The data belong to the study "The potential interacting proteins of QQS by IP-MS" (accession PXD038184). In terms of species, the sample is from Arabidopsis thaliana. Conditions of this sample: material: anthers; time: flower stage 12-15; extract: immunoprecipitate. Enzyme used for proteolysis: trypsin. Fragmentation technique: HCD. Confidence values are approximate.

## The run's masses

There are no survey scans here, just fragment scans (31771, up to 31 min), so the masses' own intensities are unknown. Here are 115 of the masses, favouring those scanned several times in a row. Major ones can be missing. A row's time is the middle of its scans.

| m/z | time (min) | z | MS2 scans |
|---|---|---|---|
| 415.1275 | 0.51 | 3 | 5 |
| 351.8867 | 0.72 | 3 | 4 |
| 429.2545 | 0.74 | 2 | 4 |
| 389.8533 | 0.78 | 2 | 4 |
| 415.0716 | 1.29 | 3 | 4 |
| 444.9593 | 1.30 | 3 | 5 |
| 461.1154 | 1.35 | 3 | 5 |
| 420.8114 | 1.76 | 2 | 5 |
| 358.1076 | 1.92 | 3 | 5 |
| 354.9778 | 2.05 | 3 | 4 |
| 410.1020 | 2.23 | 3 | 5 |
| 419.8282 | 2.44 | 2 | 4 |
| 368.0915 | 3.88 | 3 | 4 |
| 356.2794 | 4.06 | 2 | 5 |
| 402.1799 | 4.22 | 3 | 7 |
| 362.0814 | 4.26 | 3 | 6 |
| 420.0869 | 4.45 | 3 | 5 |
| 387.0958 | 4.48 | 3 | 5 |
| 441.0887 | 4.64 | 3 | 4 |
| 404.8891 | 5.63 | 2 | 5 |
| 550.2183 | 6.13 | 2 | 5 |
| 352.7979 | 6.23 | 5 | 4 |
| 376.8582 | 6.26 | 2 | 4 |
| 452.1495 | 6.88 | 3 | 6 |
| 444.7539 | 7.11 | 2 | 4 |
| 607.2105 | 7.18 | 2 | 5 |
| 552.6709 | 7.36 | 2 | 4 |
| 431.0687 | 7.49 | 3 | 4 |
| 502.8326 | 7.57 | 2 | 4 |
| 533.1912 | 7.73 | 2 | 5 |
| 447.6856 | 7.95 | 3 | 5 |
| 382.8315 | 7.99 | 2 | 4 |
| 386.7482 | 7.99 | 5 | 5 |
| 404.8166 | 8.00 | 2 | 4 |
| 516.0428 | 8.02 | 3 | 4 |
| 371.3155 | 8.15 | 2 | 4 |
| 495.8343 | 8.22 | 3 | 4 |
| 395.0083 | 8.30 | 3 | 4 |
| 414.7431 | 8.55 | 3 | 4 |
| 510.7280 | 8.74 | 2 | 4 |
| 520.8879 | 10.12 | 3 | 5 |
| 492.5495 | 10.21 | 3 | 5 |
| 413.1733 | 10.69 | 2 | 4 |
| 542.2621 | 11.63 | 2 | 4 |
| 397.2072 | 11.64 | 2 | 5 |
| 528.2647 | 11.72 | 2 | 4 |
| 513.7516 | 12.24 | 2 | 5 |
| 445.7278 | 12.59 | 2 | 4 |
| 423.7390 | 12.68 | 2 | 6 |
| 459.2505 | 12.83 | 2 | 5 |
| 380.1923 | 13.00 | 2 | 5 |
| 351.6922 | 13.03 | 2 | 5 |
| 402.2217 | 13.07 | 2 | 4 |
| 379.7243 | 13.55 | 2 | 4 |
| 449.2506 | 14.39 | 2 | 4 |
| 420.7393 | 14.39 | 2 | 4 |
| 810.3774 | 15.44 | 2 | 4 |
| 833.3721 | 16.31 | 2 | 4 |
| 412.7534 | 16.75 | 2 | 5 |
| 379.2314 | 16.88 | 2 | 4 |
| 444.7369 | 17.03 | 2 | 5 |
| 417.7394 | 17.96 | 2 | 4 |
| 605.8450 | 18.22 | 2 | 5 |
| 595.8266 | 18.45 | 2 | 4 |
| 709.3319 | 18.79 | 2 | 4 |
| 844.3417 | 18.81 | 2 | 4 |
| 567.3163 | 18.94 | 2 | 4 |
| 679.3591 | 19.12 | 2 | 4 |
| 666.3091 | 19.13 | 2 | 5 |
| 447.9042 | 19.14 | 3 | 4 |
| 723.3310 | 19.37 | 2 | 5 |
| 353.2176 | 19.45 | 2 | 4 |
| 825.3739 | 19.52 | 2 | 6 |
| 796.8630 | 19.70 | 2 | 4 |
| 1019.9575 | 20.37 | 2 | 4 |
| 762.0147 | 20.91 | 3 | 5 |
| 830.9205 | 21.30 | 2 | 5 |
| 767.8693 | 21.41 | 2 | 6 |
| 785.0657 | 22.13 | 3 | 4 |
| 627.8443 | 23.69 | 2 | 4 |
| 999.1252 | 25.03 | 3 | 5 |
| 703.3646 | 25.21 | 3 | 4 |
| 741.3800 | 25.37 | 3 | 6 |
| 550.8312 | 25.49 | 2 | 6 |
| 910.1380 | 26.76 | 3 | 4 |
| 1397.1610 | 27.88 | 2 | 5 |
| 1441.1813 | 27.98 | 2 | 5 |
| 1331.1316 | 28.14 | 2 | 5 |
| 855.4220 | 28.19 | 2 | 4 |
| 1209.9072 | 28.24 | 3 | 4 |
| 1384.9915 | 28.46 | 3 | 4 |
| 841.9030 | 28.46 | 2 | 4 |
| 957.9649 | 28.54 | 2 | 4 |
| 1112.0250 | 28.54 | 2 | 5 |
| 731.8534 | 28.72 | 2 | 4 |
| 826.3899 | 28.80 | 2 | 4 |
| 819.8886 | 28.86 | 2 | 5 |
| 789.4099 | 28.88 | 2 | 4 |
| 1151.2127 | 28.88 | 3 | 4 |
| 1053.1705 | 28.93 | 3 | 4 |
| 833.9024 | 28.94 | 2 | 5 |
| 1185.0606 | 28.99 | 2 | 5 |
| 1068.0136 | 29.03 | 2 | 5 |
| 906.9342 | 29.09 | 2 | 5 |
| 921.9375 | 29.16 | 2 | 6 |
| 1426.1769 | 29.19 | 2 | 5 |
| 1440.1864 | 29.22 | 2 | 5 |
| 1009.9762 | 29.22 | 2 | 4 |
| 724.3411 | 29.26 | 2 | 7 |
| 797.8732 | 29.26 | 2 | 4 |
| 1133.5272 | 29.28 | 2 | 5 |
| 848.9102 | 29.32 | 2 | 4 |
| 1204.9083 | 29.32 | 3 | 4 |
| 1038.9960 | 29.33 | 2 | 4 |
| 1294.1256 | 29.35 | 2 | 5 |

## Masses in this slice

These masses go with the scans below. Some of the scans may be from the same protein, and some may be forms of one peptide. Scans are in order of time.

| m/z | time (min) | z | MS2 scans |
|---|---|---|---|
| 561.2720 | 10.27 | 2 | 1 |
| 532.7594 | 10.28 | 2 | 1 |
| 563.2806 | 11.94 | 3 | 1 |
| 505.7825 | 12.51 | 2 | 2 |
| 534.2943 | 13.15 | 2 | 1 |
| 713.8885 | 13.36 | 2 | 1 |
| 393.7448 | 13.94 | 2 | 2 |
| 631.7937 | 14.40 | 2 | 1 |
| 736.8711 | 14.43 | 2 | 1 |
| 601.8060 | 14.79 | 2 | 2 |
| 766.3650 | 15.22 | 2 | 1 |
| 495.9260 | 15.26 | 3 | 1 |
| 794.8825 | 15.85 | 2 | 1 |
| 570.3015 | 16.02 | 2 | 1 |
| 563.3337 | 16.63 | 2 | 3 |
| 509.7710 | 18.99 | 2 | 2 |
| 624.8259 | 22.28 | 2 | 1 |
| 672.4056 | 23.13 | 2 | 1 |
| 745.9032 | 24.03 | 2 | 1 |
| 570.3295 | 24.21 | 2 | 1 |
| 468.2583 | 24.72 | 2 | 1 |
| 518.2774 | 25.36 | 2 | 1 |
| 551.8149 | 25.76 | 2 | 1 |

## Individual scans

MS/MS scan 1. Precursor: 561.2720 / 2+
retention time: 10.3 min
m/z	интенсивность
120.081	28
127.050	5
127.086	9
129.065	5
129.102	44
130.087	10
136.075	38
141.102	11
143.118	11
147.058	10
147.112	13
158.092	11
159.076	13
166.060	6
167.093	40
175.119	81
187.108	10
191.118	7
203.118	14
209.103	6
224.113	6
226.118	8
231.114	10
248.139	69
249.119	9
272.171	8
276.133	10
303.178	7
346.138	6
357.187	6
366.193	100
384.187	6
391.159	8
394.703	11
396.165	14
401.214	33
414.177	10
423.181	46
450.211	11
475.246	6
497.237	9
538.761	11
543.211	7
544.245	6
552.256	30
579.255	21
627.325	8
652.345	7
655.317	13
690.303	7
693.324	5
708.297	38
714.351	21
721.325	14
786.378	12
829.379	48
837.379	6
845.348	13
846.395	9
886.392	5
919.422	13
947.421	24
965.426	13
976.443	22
Rank 1: [+57.0215]-AFDSSRPER - fairly confident
From: Plastidial pyruvate kinase 1, chloroplastic (PKP1, Q9LIK0)
Labelled peaks: 120.081: imm F, 129.065: b1, 158.092: y1-17, 175.119: y1, 248.139: a2, 276.133: b2, 357.187: y6-18^2+, 366.193: y6^2+, 384.187: y3-17, 391.159: b3, 401.214: y3, 497.237: y8^2+, 627.325: y5-17, 714.351: y6-17, 721.325: b6, 829.379: y7-17, 846.395: y7, 919.422: a8, 947.421: b8, 976.443: y8-17

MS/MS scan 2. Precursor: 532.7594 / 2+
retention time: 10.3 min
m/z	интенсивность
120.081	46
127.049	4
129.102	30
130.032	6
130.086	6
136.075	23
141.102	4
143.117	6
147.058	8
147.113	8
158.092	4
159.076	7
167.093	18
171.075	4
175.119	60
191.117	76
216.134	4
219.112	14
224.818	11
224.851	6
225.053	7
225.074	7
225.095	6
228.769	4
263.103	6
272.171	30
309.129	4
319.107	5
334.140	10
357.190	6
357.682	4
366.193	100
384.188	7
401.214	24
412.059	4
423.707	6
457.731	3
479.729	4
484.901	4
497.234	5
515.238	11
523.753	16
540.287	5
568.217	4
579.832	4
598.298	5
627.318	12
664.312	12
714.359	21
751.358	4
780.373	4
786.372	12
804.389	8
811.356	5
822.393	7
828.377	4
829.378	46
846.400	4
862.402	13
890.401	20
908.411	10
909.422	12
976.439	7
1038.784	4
Against scan 1, this peptide measures about 57.03 Da lighter. The peaks in common include scan 1's y1, y3, y6^2+ and y7. Moved by the same mass: scan 1's b2 to 219.112, b3 to 334.140, b8 to 890.401.
Rank 1: AFDSSRPER - fairly confident
From: Plastidial pyruvate kinase 1, chloroplastic (PKP1, Q9LIK0)
Labelled peaks: 120.081: imm F, 158.092: y1-17, 175.119: y1, 191.117: a2, 219.112: b2, 263.103: internal-FD, 334.140: b3, 357.190: y6-18^2+, 357.682: y6-17^2+, 366.193: y6^2+, 384.188: y3-17, 401.214: y3, 423.707: y7^2+, 523.753: parent-18^2+, 540.287: y4-17, 627.318: y5-17, 714.359: y6-17, 829.378: y7-17, 846.400: y7, 862.402: a8, 890.401: b8, 976.439: y8-17

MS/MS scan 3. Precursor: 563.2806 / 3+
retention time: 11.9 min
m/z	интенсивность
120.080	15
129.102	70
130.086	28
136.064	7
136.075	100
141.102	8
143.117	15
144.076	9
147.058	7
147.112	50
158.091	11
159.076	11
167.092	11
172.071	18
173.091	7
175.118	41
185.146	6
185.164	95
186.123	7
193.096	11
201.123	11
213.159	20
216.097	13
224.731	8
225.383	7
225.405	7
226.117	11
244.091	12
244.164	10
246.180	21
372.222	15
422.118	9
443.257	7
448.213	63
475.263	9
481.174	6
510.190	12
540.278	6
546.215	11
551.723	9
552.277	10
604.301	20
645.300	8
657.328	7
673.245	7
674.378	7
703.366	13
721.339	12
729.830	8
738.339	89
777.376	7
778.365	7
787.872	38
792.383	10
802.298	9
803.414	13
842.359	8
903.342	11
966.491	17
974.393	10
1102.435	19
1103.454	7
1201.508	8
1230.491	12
Rank 1: IVGEE[+57.0215]HYETAQQVK - tentative; IVGE[+57.0215]EHYETAQQVK - doubtful; IVGEEH[+57.0215]YETAQQVK - doubtful
From: ATP synthase subunit beta, chloroplastic (atpB, P19366), if the peptide is right
Labelled peaks for the first candidate: 129.102: y1-18, 130.086: y1-17, 136.075: imm Y, 147.112: y1, 173.091: internal-TA, 185.164: a2, 213.159: b2, 246.180: y2, 510.190: internal-GEE[+57.0215]H, 552.277: y9^2+, 645.300: y10^2+, 674.378: y6, 729.830: y12-17^2+, 738.339: y12^2+, 787.872: y13^2+, 803.414: y7, 966.491: y8

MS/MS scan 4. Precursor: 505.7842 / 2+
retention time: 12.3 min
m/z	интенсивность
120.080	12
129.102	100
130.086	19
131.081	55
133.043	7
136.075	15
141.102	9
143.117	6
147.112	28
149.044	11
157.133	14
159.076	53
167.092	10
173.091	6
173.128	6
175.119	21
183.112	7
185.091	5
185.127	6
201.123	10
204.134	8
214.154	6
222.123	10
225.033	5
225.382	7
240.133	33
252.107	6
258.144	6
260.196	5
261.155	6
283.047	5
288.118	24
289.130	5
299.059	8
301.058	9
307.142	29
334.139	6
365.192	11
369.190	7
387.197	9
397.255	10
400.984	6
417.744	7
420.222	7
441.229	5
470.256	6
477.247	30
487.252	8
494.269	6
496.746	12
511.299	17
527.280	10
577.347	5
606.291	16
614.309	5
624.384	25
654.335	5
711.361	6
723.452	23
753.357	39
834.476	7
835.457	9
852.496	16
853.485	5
Rank 1: SAEVINHLK - confident
From: Plastidial pyruvate kinase 1, chloroplastic (PKP1, Q9LIK0)
Labelled peaks: 129.102: y1-18, 130.086: y1-17, 131.081: a2, 147.112: y1, 159.076: b2, 260.196: y2, 288.118: b3, 365.192: internal-INH, 397.255: y3, 417.744: y7-18^2+, 494.269: y4-17, 511.299: y4, 614.309: b6, 624.384: y5, 723.452: y6, 834.476: y7-18, 835.457: y7-17, 852.496: y7

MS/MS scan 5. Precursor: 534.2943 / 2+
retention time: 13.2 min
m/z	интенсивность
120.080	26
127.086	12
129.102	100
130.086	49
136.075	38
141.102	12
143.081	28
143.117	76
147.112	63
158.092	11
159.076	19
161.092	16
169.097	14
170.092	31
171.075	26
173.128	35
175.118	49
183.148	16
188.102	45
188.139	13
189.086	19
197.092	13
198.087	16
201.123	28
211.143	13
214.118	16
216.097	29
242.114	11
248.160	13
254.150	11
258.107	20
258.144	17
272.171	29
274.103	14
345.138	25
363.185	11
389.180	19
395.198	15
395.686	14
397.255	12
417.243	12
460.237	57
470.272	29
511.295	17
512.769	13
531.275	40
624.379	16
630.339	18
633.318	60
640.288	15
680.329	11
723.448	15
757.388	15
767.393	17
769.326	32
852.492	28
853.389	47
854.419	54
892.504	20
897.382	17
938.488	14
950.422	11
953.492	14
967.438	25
Relative to scan 4, the neutral mass is about 57.02 Da heavier. Shared peaks include that scan's y1, y3, y4, y5, y6 and y7. Moved by the same mass: scan 4's b2 to 216.097, b3 to 345.138.
Rank 1: [+57.0215]-SAEVINHLK - leaning
From: Plastidial pyruvate kinase 1, chloroplastic (PKP1, Q9LIK0), if the peptide is right
Labelled peaks: 129.102: y1-18, 130.086: y1-17, 147.112: y1, 188.102: a2, 198.087: b2-18, 216.097: b2, 345.138: b3, 397.255: y3, 511.295: y4, 624.379: y5, 723.448: y6, 852.492: y7

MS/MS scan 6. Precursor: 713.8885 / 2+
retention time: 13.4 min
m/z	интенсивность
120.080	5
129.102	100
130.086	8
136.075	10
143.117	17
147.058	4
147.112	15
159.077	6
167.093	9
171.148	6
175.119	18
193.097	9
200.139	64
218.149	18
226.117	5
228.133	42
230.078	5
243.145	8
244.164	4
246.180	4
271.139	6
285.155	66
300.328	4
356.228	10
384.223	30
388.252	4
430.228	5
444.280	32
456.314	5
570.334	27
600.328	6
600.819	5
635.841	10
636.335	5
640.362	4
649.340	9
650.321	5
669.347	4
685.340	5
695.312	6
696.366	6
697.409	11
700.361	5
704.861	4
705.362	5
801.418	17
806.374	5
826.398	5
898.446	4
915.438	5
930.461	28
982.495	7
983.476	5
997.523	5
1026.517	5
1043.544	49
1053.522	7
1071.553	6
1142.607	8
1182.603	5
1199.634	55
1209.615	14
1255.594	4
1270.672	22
Rank 1: [+57.0215]-VAGVLETNRPDAK - fairly confident
From: 26S proteasome non-ATPase regulatory subunit 6 homolog (RPN7, Q93Y35)
Labelled peaks: 129.102: a1, 130.086: y1-17, 147.112: y1, 200.139: a2, 218.149: y2, 228.133: b2, 285.155: b3, 356.228: a4, 384.223: b4, 430.228: y4, 635.841: y12^2+, 801.418: y7, 930.461: y8, 1026.517: y9-17, 1043.544: y9, 1142.607: y10, 1182.603: y11-17, 1199.634: y11, 1209.615: b11, 1270.672: y12

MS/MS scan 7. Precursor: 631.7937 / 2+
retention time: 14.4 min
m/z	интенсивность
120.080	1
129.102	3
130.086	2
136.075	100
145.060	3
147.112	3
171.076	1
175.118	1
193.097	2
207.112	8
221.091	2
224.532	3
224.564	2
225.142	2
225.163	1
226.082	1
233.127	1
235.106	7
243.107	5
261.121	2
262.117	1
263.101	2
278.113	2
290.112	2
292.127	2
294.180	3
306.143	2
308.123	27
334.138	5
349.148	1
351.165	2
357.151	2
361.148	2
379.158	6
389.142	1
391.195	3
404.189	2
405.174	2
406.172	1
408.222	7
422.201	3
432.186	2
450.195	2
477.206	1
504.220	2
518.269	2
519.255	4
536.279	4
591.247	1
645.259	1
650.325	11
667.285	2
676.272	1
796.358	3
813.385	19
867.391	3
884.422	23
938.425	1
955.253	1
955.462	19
Rank 1: unidentified

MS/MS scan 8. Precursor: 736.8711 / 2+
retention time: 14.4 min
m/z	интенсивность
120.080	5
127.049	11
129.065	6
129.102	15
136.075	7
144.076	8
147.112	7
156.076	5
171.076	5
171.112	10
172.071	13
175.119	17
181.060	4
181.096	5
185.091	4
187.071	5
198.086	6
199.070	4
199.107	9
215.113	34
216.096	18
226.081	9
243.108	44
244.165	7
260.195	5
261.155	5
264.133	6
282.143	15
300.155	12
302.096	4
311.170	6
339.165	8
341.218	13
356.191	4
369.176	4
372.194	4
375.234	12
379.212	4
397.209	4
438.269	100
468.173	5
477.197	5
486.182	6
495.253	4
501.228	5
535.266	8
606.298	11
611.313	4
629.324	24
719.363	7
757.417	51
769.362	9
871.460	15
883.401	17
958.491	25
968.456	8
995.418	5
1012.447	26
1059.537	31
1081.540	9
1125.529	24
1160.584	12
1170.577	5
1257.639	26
Rank 1: TNPTTSNPE[+57.0215]VSIR - leaning
From: ATP synthase subunit beta, chloroplastic (atpB, P19366), if the peptide is right
Labelled peaks: 175.119: y1, 198.086: b2-18, 199.070: b2-17, 216.096: b2, 282.143: internal-PTT-18, 300.155: internal-PTT, 375.234: y3, 379.212: y6^2+, 501.228: internal-PTTSN, 629.324: y11^2+, 757.417: y6, 871.460: y7, 958.491: y8, 1059.537: y9, 1160.584: y10, 1257.639: y11

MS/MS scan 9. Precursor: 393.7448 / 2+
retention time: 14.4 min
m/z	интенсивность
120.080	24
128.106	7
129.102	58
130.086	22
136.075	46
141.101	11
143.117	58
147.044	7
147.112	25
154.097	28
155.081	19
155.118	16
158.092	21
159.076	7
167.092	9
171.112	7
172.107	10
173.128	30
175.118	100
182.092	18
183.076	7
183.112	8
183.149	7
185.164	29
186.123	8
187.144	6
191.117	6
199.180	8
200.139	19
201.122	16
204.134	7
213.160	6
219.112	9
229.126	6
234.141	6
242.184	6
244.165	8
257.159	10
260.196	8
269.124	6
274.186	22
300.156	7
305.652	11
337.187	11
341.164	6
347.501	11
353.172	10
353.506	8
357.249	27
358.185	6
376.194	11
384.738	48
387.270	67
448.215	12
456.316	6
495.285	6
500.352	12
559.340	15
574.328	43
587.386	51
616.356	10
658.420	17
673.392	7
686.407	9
Rank 1: QASIIVR - confident
From: Phenylalanine--tRNA ligase beta subunit, cytoplasmic (At1g72550, Q9SGE9)
Labelled peaks: 158.092: y1-17, 172.107: a2, 175.118: y1, 182.092: b2-18, 183.076: b2-17, 257.159: y2-17, 269.124: b3-18, 274.186: y2, 384.738: parent-18^2+, 387.270: y3, 500.352: y4, 587.386: y5, 658.420: y6

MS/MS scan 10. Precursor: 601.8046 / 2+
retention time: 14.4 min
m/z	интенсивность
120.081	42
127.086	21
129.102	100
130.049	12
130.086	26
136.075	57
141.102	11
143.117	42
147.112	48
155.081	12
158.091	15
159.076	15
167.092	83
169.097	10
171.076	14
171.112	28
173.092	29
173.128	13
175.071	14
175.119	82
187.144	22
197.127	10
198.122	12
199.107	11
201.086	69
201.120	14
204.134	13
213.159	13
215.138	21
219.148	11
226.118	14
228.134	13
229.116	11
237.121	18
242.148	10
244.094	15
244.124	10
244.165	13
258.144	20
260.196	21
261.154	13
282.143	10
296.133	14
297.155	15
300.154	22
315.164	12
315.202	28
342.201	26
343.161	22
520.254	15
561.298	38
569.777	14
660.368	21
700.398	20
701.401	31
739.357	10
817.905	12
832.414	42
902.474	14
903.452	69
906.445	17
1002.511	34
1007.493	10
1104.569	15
Rank 1: AEVAD[+57.0215]VSEAVR - fairly confident
From: Plastidial pyruvate kinase 1, chloroplastic (PKP1, Q9LIK0)
Labelled peaks: 158.091: y1-17, 173.092: a2, 175.119: y1, 201.086: b2, 282.143: b3-18, 300.154: b3, 343.161: internal-VAD[+57.0215], 561.298: y5, 660.368: y6, 832.414: y7, 903.452: y8, 1002.511: y9

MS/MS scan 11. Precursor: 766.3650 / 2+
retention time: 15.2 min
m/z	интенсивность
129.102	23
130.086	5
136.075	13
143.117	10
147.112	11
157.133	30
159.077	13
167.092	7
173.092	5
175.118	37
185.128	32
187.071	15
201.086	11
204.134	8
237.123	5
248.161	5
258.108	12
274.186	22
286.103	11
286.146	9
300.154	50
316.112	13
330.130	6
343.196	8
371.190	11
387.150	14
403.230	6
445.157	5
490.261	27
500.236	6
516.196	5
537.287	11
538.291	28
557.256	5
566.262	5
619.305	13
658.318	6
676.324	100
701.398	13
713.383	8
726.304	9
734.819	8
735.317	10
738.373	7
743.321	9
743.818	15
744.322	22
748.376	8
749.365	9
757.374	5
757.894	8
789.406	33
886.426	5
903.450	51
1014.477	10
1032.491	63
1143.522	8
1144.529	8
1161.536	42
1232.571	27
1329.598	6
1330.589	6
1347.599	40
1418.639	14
Rank 1: IADAEENLGESEVR - confident
From: 26S proteasome non-ATPase regulatory subunit 6 homolog (RPN7, Q93Y35)
Labelled peaks: 157.133: a2, 159.077: internal-AD-28, 173.092: internal-AE-28, 175.118: y1, 185.128: b2, 187.071: internal-AD, 201.086: internal-AE, 258.108: internal-ADA, 274.186: y2, 300.154: b3, 316.112: internal-DAE, 330.130: internal-AEE, 343.196: a4, 371.190: b4, 387.150: internal-ADAE, 403.230: y3, 445.157: internal-DAEE, 490.261: y4, 500.236: b5, 619.305: y5, 658.318: y6-18, 676.324: y6, 743.321: b7, 789.406: y7, 886.426: y8-17, 903.450: y8, 1014.477: y9-18, 1032.491: y9, 1143.522: y10-18, 1144.529: y10-18 isotope, 1161.536: y10, 1232.571: y11, 1329.598: y12-18, 1347.599: y12, 1418.639: y13

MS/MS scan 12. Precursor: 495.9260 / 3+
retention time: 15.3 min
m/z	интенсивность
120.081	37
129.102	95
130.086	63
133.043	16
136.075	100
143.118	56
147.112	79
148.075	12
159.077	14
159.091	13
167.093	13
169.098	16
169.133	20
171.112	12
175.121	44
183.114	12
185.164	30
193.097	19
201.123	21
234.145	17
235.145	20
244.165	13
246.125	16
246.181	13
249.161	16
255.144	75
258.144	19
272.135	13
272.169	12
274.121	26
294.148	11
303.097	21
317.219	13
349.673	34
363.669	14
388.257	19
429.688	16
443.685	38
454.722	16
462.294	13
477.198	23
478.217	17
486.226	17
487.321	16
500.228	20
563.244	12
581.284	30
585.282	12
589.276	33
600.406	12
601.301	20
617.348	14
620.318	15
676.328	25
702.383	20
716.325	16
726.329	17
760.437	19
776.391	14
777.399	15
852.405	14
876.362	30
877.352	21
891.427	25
Rank 1: DRPYGHC[+57.0215]LVAGLK - confident
From: Large ribosomal subunit protein eL27x (RPL27C, P51419)
Labelled peaks: 129.102: y1-18, 130.086: y1-17, 133.043: imm C(cam), 136.075: imm Y, 147.112: y1, 244.165: y5^2+, 272.135: b2, 317.219: y3, 363.669: b6^2+, 388.257: y4, 443.685: b7^2+, 487.321: y5, 500.228: b8^2+, 585.282: b10^2+, 589.276: b5, 600.406: y6, 726.329: b6, 760.437: y7

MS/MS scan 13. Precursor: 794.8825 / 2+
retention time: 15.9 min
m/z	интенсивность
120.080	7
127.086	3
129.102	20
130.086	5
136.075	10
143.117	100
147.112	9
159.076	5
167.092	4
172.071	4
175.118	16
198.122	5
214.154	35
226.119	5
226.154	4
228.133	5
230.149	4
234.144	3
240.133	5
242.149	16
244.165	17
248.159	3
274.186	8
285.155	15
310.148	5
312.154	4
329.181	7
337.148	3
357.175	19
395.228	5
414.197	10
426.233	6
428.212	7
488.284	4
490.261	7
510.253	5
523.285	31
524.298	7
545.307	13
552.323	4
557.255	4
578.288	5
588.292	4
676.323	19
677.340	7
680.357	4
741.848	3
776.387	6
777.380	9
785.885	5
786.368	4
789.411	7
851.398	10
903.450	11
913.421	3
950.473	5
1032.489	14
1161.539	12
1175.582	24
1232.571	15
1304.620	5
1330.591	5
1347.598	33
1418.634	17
Against scan 11, this peptide measures about 57.04 Da heavier. Shared peaks include scan 11's y6, y7, y8, y9, y10, y11, y12 and y13.
Rank 1: [+57.0215]-IADAEENLGESEVR - fairly confident
From: 26S proteasome non-ATPase regulatory subunit 6 homolog (RPN7, Q93Y35)
Labelled peaks: 143.117: a1, 175.118: y1, 214.154: a2, 228.133: internal-NL, 242.149: b2, 274.186: y2, 285.155: internal-NLG, 329.181: a3, 357.175: b3, 414.197: internal-ENLG, 428.212: b4, 490.261: y4, 557.255: b5, 676.323: y6, 789.411: y7, 903.450: y8, 913.421: b8, 1032.489: y9, 1161.539: y10, 1232.571: y11, 1347.598: y12, 1418.634: y13

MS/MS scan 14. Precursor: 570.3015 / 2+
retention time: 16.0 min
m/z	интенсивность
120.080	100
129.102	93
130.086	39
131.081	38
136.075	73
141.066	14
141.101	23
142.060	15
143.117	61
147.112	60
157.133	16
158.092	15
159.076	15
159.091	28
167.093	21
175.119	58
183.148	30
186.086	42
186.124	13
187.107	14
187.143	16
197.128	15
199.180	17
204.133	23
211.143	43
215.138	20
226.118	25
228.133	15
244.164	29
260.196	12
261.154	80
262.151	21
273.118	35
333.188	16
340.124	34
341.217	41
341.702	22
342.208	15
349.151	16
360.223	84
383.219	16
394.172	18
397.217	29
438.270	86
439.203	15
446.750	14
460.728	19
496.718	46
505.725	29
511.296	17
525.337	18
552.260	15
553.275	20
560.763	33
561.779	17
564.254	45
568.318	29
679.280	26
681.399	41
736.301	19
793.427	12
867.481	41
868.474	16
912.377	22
Rank 1: [+57.0215]-TNWGIGHGIK - fairly confident
From: Photosystem I P700 chlorophyll a apoprotein A1 (psaA, P56766)
Labelled peaks: 129.102: y1-18, 130.086: y1-17, 131.081: a1, 147.112: y1, 159.076: b1, 159.091: imm W, 260.196: y2, 273.118: b2, 511.296: y5, 561.779: parent-17^2+, 681.399: y7, 867.481: y8

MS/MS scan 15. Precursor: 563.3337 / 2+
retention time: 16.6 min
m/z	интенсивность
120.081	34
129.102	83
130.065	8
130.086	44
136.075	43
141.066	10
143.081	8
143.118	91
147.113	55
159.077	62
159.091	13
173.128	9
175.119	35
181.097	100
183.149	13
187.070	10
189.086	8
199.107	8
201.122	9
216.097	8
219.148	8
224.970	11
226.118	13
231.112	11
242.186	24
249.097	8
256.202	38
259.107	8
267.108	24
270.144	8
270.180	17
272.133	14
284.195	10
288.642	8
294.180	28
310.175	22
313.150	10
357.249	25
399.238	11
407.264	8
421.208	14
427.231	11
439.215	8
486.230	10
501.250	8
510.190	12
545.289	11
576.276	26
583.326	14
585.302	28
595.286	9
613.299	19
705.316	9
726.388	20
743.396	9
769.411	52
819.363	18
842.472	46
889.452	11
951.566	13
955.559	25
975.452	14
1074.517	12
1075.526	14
Rank 1: [+57.0215]-ILVDRDPIK - fairly confident
From: Photosystem I P700 chlorophyll a apoprotein A1 (psaA, P56766)
Labelled peaks: 129.102: y1-18, 130.086: y1-17, 143.118: a1, 147.113: y1, 242.186: y2-18, 256.202: a2, 284.195: b2, 357.249: y3, 486.230: internal-VDRD, 726.388: y6-17, 743.396: y6, 769.411: b6, 842.472: y7, 955.559: y8

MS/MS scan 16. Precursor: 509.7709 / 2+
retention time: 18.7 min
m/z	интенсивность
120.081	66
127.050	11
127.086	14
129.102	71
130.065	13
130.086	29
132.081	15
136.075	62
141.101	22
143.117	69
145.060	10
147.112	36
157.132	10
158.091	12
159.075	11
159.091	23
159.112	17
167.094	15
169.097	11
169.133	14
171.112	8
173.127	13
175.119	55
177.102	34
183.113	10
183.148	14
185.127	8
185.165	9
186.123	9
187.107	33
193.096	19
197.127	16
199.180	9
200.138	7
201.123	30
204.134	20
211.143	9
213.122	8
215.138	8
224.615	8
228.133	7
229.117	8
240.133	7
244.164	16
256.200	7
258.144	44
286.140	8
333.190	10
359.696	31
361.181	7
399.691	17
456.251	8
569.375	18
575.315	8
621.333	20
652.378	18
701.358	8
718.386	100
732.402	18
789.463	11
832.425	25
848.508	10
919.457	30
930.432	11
Rank 1: VSNPLFE[+57.0215]R - fairly confident
From: Large ribosomal subunit protein eL8z (RPL7AA, P49692)
Labelled peaks: 120.081: imm F, 158.091: y1-17, 159.112: a2, 169.097: b2-18, 175.119: y1, 187.107: b2, 359.696: y5^2+, 361.181: y2, 621.333: y4, 701.358: y5-17, 718.386: y5, 832.425: y6, 919.457: y7

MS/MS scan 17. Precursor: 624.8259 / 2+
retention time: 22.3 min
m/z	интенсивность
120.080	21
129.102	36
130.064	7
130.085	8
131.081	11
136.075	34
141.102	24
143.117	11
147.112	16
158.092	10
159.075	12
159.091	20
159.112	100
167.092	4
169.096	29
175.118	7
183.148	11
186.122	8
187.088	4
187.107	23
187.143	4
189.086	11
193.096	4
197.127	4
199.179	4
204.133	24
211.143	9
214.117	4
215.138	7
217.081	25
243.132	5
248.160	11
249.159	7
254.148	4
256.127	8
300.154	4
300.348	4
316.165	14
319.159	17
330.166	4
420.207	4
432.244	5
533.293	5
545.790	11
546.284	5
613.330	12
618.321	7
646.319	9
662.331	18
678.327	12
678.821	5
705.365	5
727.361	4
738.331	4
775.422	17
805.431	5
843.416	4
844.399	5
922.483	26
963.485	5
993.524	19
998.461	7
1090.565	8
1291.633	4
Rank 1: SAPAFIELD[+57.0215]TK - leaning
From: ATP synthase subunit beta, chloroplastic (atpB, P19366), if the peptide is right
Labelled peaks: 120.080: imm F, 129.102: y1-18, 130.085: y1-17, 131.081: a2, 147.112: y1, 159.075: b2, 248.160: y2, 256.127: b3, 316.165: internal-PAF, 420.207: y3, 533.293: y4, 545.790: y9^2+, 662.331: y5, 775.422: y6, 922.483: y7, 993.524: y8, 1090.565: y9

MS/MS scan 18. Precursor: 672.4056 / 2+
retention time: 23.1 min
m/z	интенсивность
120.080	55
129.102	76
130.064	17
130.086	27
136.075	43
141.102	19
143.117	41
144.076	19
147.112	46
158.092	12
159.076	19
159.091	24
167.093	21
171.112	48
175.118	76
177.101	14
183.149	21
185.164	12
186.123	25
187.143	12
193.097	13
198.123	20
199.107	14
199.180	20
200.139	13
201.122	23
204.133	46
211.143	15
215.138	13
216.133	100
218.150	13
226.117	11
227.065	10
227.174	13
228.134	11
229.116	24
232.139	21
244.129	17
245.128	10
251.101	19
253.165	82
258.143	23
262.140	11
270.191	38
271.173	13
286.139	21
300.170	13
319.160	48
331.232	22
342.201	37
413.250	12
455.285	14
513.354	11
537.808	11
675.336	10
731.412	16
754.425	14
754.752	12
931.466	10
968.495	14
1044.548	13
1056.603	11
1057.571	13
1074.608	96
Rank 1: IRPFVVC[+71.0371]AVLR - doubtful
From: Phenylalanine--tRNA ligase beta subunit, cytoplasmic (At1g72550, Q9SGE9), if the peptide is right
Labelled peaks: 120.080: imm F, 158.092: y1-17, 175.118: y1, 253.165: b2-17, 270.191: b2, 271.173: y2-17, 537.808: y9^2+, 1056.603: b9, 1074.608: y9

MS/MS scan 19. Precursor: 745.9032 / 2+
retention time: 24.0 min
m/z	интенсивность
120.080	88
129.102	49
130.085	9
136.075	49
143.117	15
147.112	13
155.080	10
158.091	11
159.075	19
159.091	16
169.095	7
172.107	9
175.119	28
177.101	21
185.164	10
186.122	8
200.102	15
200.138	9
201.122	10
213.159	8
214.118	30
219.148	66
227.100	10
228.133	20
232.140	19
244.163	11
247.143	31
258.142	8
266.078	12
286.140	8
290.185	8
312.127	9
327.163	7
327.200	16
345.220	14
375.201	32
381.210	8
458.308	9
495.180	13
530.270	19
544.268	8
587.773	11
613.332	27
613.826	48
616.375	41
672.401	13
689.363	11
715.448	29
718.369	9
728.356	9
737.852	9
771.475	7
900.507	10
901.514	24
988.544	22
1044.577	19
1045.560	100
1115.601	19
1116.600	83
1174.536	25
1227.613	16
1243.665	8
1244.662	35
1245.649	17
Rank 1: FVQAGSE[+57.0215]VSALLGR - fairly confident
From: ATP synthase subunit beta, chloroplastic (atpB, P19366)
Labelled peaks: 120.080: imm F, 158.091: y1-17, 159.075: internal-SA, 172.107: internal-QA-28, 175.119: y1, 200.102: internal-QA, 200.138: internal-VQ-28, 219.148: a2, 228.133: internal-VQ, 232.140: y2, 247.143: b2, 258.142: internal-VSA, 286.140: internal-E[+57.0215]V, 345.220: y3, 375.201: b3, 458.308: y4, 613.826: y12-18^2+, 616.375: y6, 715.448: y7, 901.514: y8, 988.544: y9, 1045.560: y10, 1116.600: y11, 1227.613: y12-17, 1244.662: y12

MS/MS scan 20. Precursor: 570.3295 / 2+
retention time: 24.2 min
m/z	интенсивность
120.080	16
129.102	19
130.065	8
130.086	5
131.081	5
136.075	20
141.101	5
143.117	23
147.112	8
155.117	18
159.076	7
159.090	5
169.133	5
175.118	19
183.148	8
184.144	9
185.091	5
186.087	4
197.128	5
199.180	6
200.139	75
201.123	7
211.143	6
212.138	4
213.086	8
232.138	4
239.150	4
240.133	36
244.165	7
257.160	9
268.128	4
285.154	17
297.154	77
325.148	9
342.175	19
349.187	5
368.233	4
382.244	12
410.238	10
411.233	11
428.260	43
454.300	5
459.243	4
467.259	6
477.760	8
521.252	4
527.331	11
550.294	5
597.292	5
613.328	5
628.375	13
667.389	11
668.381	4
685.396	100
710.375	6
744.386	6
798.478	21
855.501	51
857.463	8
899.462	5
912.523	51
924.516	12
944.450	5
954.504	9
Rank 1: no confident match

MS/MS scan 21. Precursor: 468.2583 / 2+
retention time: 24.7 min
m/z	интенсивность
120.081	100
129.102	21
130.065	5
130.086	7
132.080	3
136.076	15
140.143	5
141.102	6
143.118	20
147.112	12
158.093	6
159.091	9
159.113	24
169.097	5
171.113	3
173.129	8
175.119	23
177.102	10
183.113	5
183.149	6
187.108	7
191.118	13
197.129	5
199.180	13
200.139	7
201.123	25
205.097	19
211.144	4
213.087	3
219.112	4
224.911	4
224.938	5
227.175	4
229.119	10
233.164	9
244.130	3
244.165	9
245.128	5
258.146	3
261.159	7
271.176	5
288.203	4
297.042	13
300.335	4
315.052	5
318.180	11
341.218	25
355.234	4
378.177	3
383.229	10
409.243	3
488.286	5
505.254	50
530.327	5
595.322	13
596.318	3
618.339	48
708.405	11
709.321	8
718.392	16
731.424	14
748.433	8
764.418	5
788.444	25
Rank 1: FGLLGC[+57.0215]IR - confident
From: Uncharacterized protein (C24_LOCUS5509, A0A5S9WTI5)
Labelled peaks: 120.081: imm F, 143.118: internal-GL-28, 158.093: y1-17, 171.113: internal-GL, 175.119: y1, 177.102: a2, 199.180: internal-LL-28, 205.097: b2, 227.175: internal-LL, 271.176: y2-17, 288.203: y2, 318.180: b3, 341.218: internal-GLLG, 488.286: b5, 505.254: y4, 618.339: y5, 731.424: y6, 788.444: y7

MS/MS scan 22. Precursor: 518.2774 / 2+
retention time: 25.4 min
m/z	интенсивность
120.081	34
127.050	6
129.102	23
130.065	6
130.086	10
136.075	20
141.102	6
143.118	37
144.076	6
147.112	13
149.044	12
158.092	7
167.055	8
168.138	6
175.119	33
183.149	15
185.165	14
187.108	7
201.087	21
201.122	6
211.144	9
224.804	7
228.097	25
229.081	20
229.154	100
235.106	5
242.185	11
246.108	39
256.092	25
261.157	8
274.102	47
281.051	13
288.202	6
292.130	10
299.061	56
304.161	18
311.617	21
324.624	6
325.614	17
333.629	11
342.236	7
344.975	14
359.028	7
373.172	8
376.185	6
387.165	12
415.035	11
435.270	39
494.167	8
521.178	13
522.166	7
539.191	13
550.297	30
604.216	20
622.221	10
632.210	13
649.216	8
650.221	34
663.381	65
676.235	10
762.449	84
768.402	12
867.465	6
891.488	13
Rank 1: [+57.0215]-SEVLDFIR - leaning; SE[+57.0215]VLDFIR - doubtful
From: 26S proteasome non-ATPase regulatory subunit 6 homolog (RPN7, Q93Y35)
Labelled peaks for the first candidate: 120.081: imm F, 158.092: y1-17, 175.119: y1, 246.108: a2, 256.092: b2-18, 274.102: b2, 288.202: y2, 373.172: b3, 376.185: internal-LDF, 435.270: y3, 550.297: y4, 663.381: y5, 762.449: y6, 891.488: y7

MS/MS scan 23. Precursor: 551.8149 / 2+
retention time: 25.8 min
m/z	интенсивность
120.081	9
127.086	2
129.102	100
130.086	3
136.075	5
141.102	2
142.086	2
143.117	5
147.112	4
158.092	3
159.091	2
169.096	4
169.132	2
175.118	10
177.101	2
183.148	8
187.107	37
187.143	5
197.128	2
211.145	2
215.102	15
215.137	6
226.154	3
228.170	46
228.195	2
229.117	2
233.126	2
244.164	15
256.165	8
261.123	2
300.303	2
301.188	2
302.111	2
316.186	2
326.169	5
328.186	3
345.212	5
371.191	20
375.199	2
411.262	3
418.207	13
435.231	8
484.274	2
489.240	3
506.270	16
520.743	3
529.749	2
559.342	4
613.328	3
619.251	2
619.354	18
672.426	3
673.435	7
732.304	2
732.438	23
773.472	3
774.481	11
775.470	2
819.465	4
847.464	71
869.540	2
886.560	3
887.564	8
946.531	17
Rank 1: [+57.0215]-VVDLLAPYR - fairly confident
From: ATP synthase subunit beta, chloroplastic (atpB, P19366)
Labelled peaks: 129.102: a1, 136.075: imm Y, 141.102: internal-AP-28, 158.092: y1-17, 169.096: internal-AP, 175.118: y1, 187.107: internal-VD-28, 215.102: internal-VD, 228.170: a2, 229.117: internal-DL, 233.126: internal-PY-28, 256.165: b2, 261.123: internal-PY, 328.186: internal-VDL, 371.191: b3, 418.207: y3-17, 435.231: y3, 484.274: b4, 489.240: y4-17, 506.270: y4, 619.354: y5, 732.438: y6, 847.464: y7, 946.531: y8

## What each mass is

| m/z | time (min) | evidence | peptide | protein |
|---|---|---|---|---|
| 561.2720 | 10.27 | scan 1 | [+57.0215]-AFDSSRPER | PKP1 |
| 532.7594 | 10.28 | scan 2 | AFDSSRPER | PKP1 |
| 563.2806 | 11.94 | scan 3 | IVGEE[+57.0215]HYETAQQVK (only a guess) | atpB, if the peptide is right |
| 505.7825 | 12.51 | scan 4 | SAEVINHLK | PKP1 |
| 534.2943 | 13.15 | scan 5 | [+57.0215]-SAEVINHLK (uncertain) | PKP1, if the peptide is right |
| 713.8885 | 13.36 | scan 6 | [+57.0215]-VAGVLETNRPDAK | RPN7 |
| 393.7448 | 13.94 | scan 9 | QASIIVR | At1g72550 |
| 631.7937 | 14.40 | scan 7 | not assigned | - |
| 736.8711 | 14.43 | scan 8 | TNPTTSNPE[+57.0215]VSIR (uncertain) | atpB, if the peptide is right |
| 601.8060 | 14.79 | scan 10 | AEVAD[+57.0215]VSEAVR | PKP1 |
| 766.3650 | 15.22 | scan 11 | IADAEENLGESEVR | RPN7 |
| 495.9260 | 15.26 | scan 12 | DRPYGHC[+57.0215]LVAGLK | RPL27C |
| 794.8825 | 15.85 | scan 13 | [+57.0215]-IADAEENLGESEVR | RPN7 |
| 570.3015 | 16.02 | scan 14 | [+57.0215]-TNWGIGHGIK | psaA |
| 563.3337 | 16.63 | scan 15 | [+57.0215]-ILVDRDPIK | psaA |
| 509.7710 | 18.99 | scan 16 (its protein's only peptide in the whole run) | VSNPLFE[+57.0215]R | RPL7AA (rests on one peptide) |
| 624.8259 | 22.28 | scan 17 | SAPAFIELD[+57.0215]TK (uncertain) | atpB, if the peptide is right |
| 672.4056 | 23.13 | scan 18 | IRPFVVC[+71.0371]AVLR (only a guess) | At1g72550, if the peptide is right |
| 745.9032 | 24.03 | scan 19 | FVQAGSE[+57.0215]VSALLGR | atpB |
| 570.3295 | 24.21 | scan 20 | not assigned | - |
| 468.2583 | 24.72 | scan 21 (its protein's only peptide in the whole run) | FGLLGC[+57.0215]IR | Uncharacterized protein (A0A5S9WTI5) (rests on one peptide) |
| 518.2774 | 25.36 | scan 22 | [+57.0215]-SEVLDFIR (site uncertain) | RPN7 |
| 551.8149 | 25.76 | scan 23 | [+57.0215]-VVDLLAPYR | atpB |

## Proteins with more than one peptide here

- Scans 1, 2, 4 and 10: 3 peptides of Plastidial pyruvate kinase 1, chloroplastic (PKP1, Q9LIK0). These scans cover residues 212-220, 319-327 and 417-427 of its 596 residues. Scan 5 may belong here too.
- Scans 6, 11, 13 and 22: 3 peptides of 26S proteasome non-ATPase regulatory subunit 6 homolog (RPN7, Q93Y35). These scans cover residues 37-44, 86-99 and 348-360 of its 387 residues.
- Scans 14 and 15: 2 peptides of Photosystem I P700 chlorophyll a apoprotein A1 (psaA, P56766). These scans cover residues 12-20 and 311-320 of its 750 residues.
- Scans 19 and 23: 2 peptides of ATP synthase subunit beta, chloroplastic (atpB, P19366). These scans cover residues 155-163 and 278-291 of its 498 residues. Scans 3, 8 and 17 may belong here too.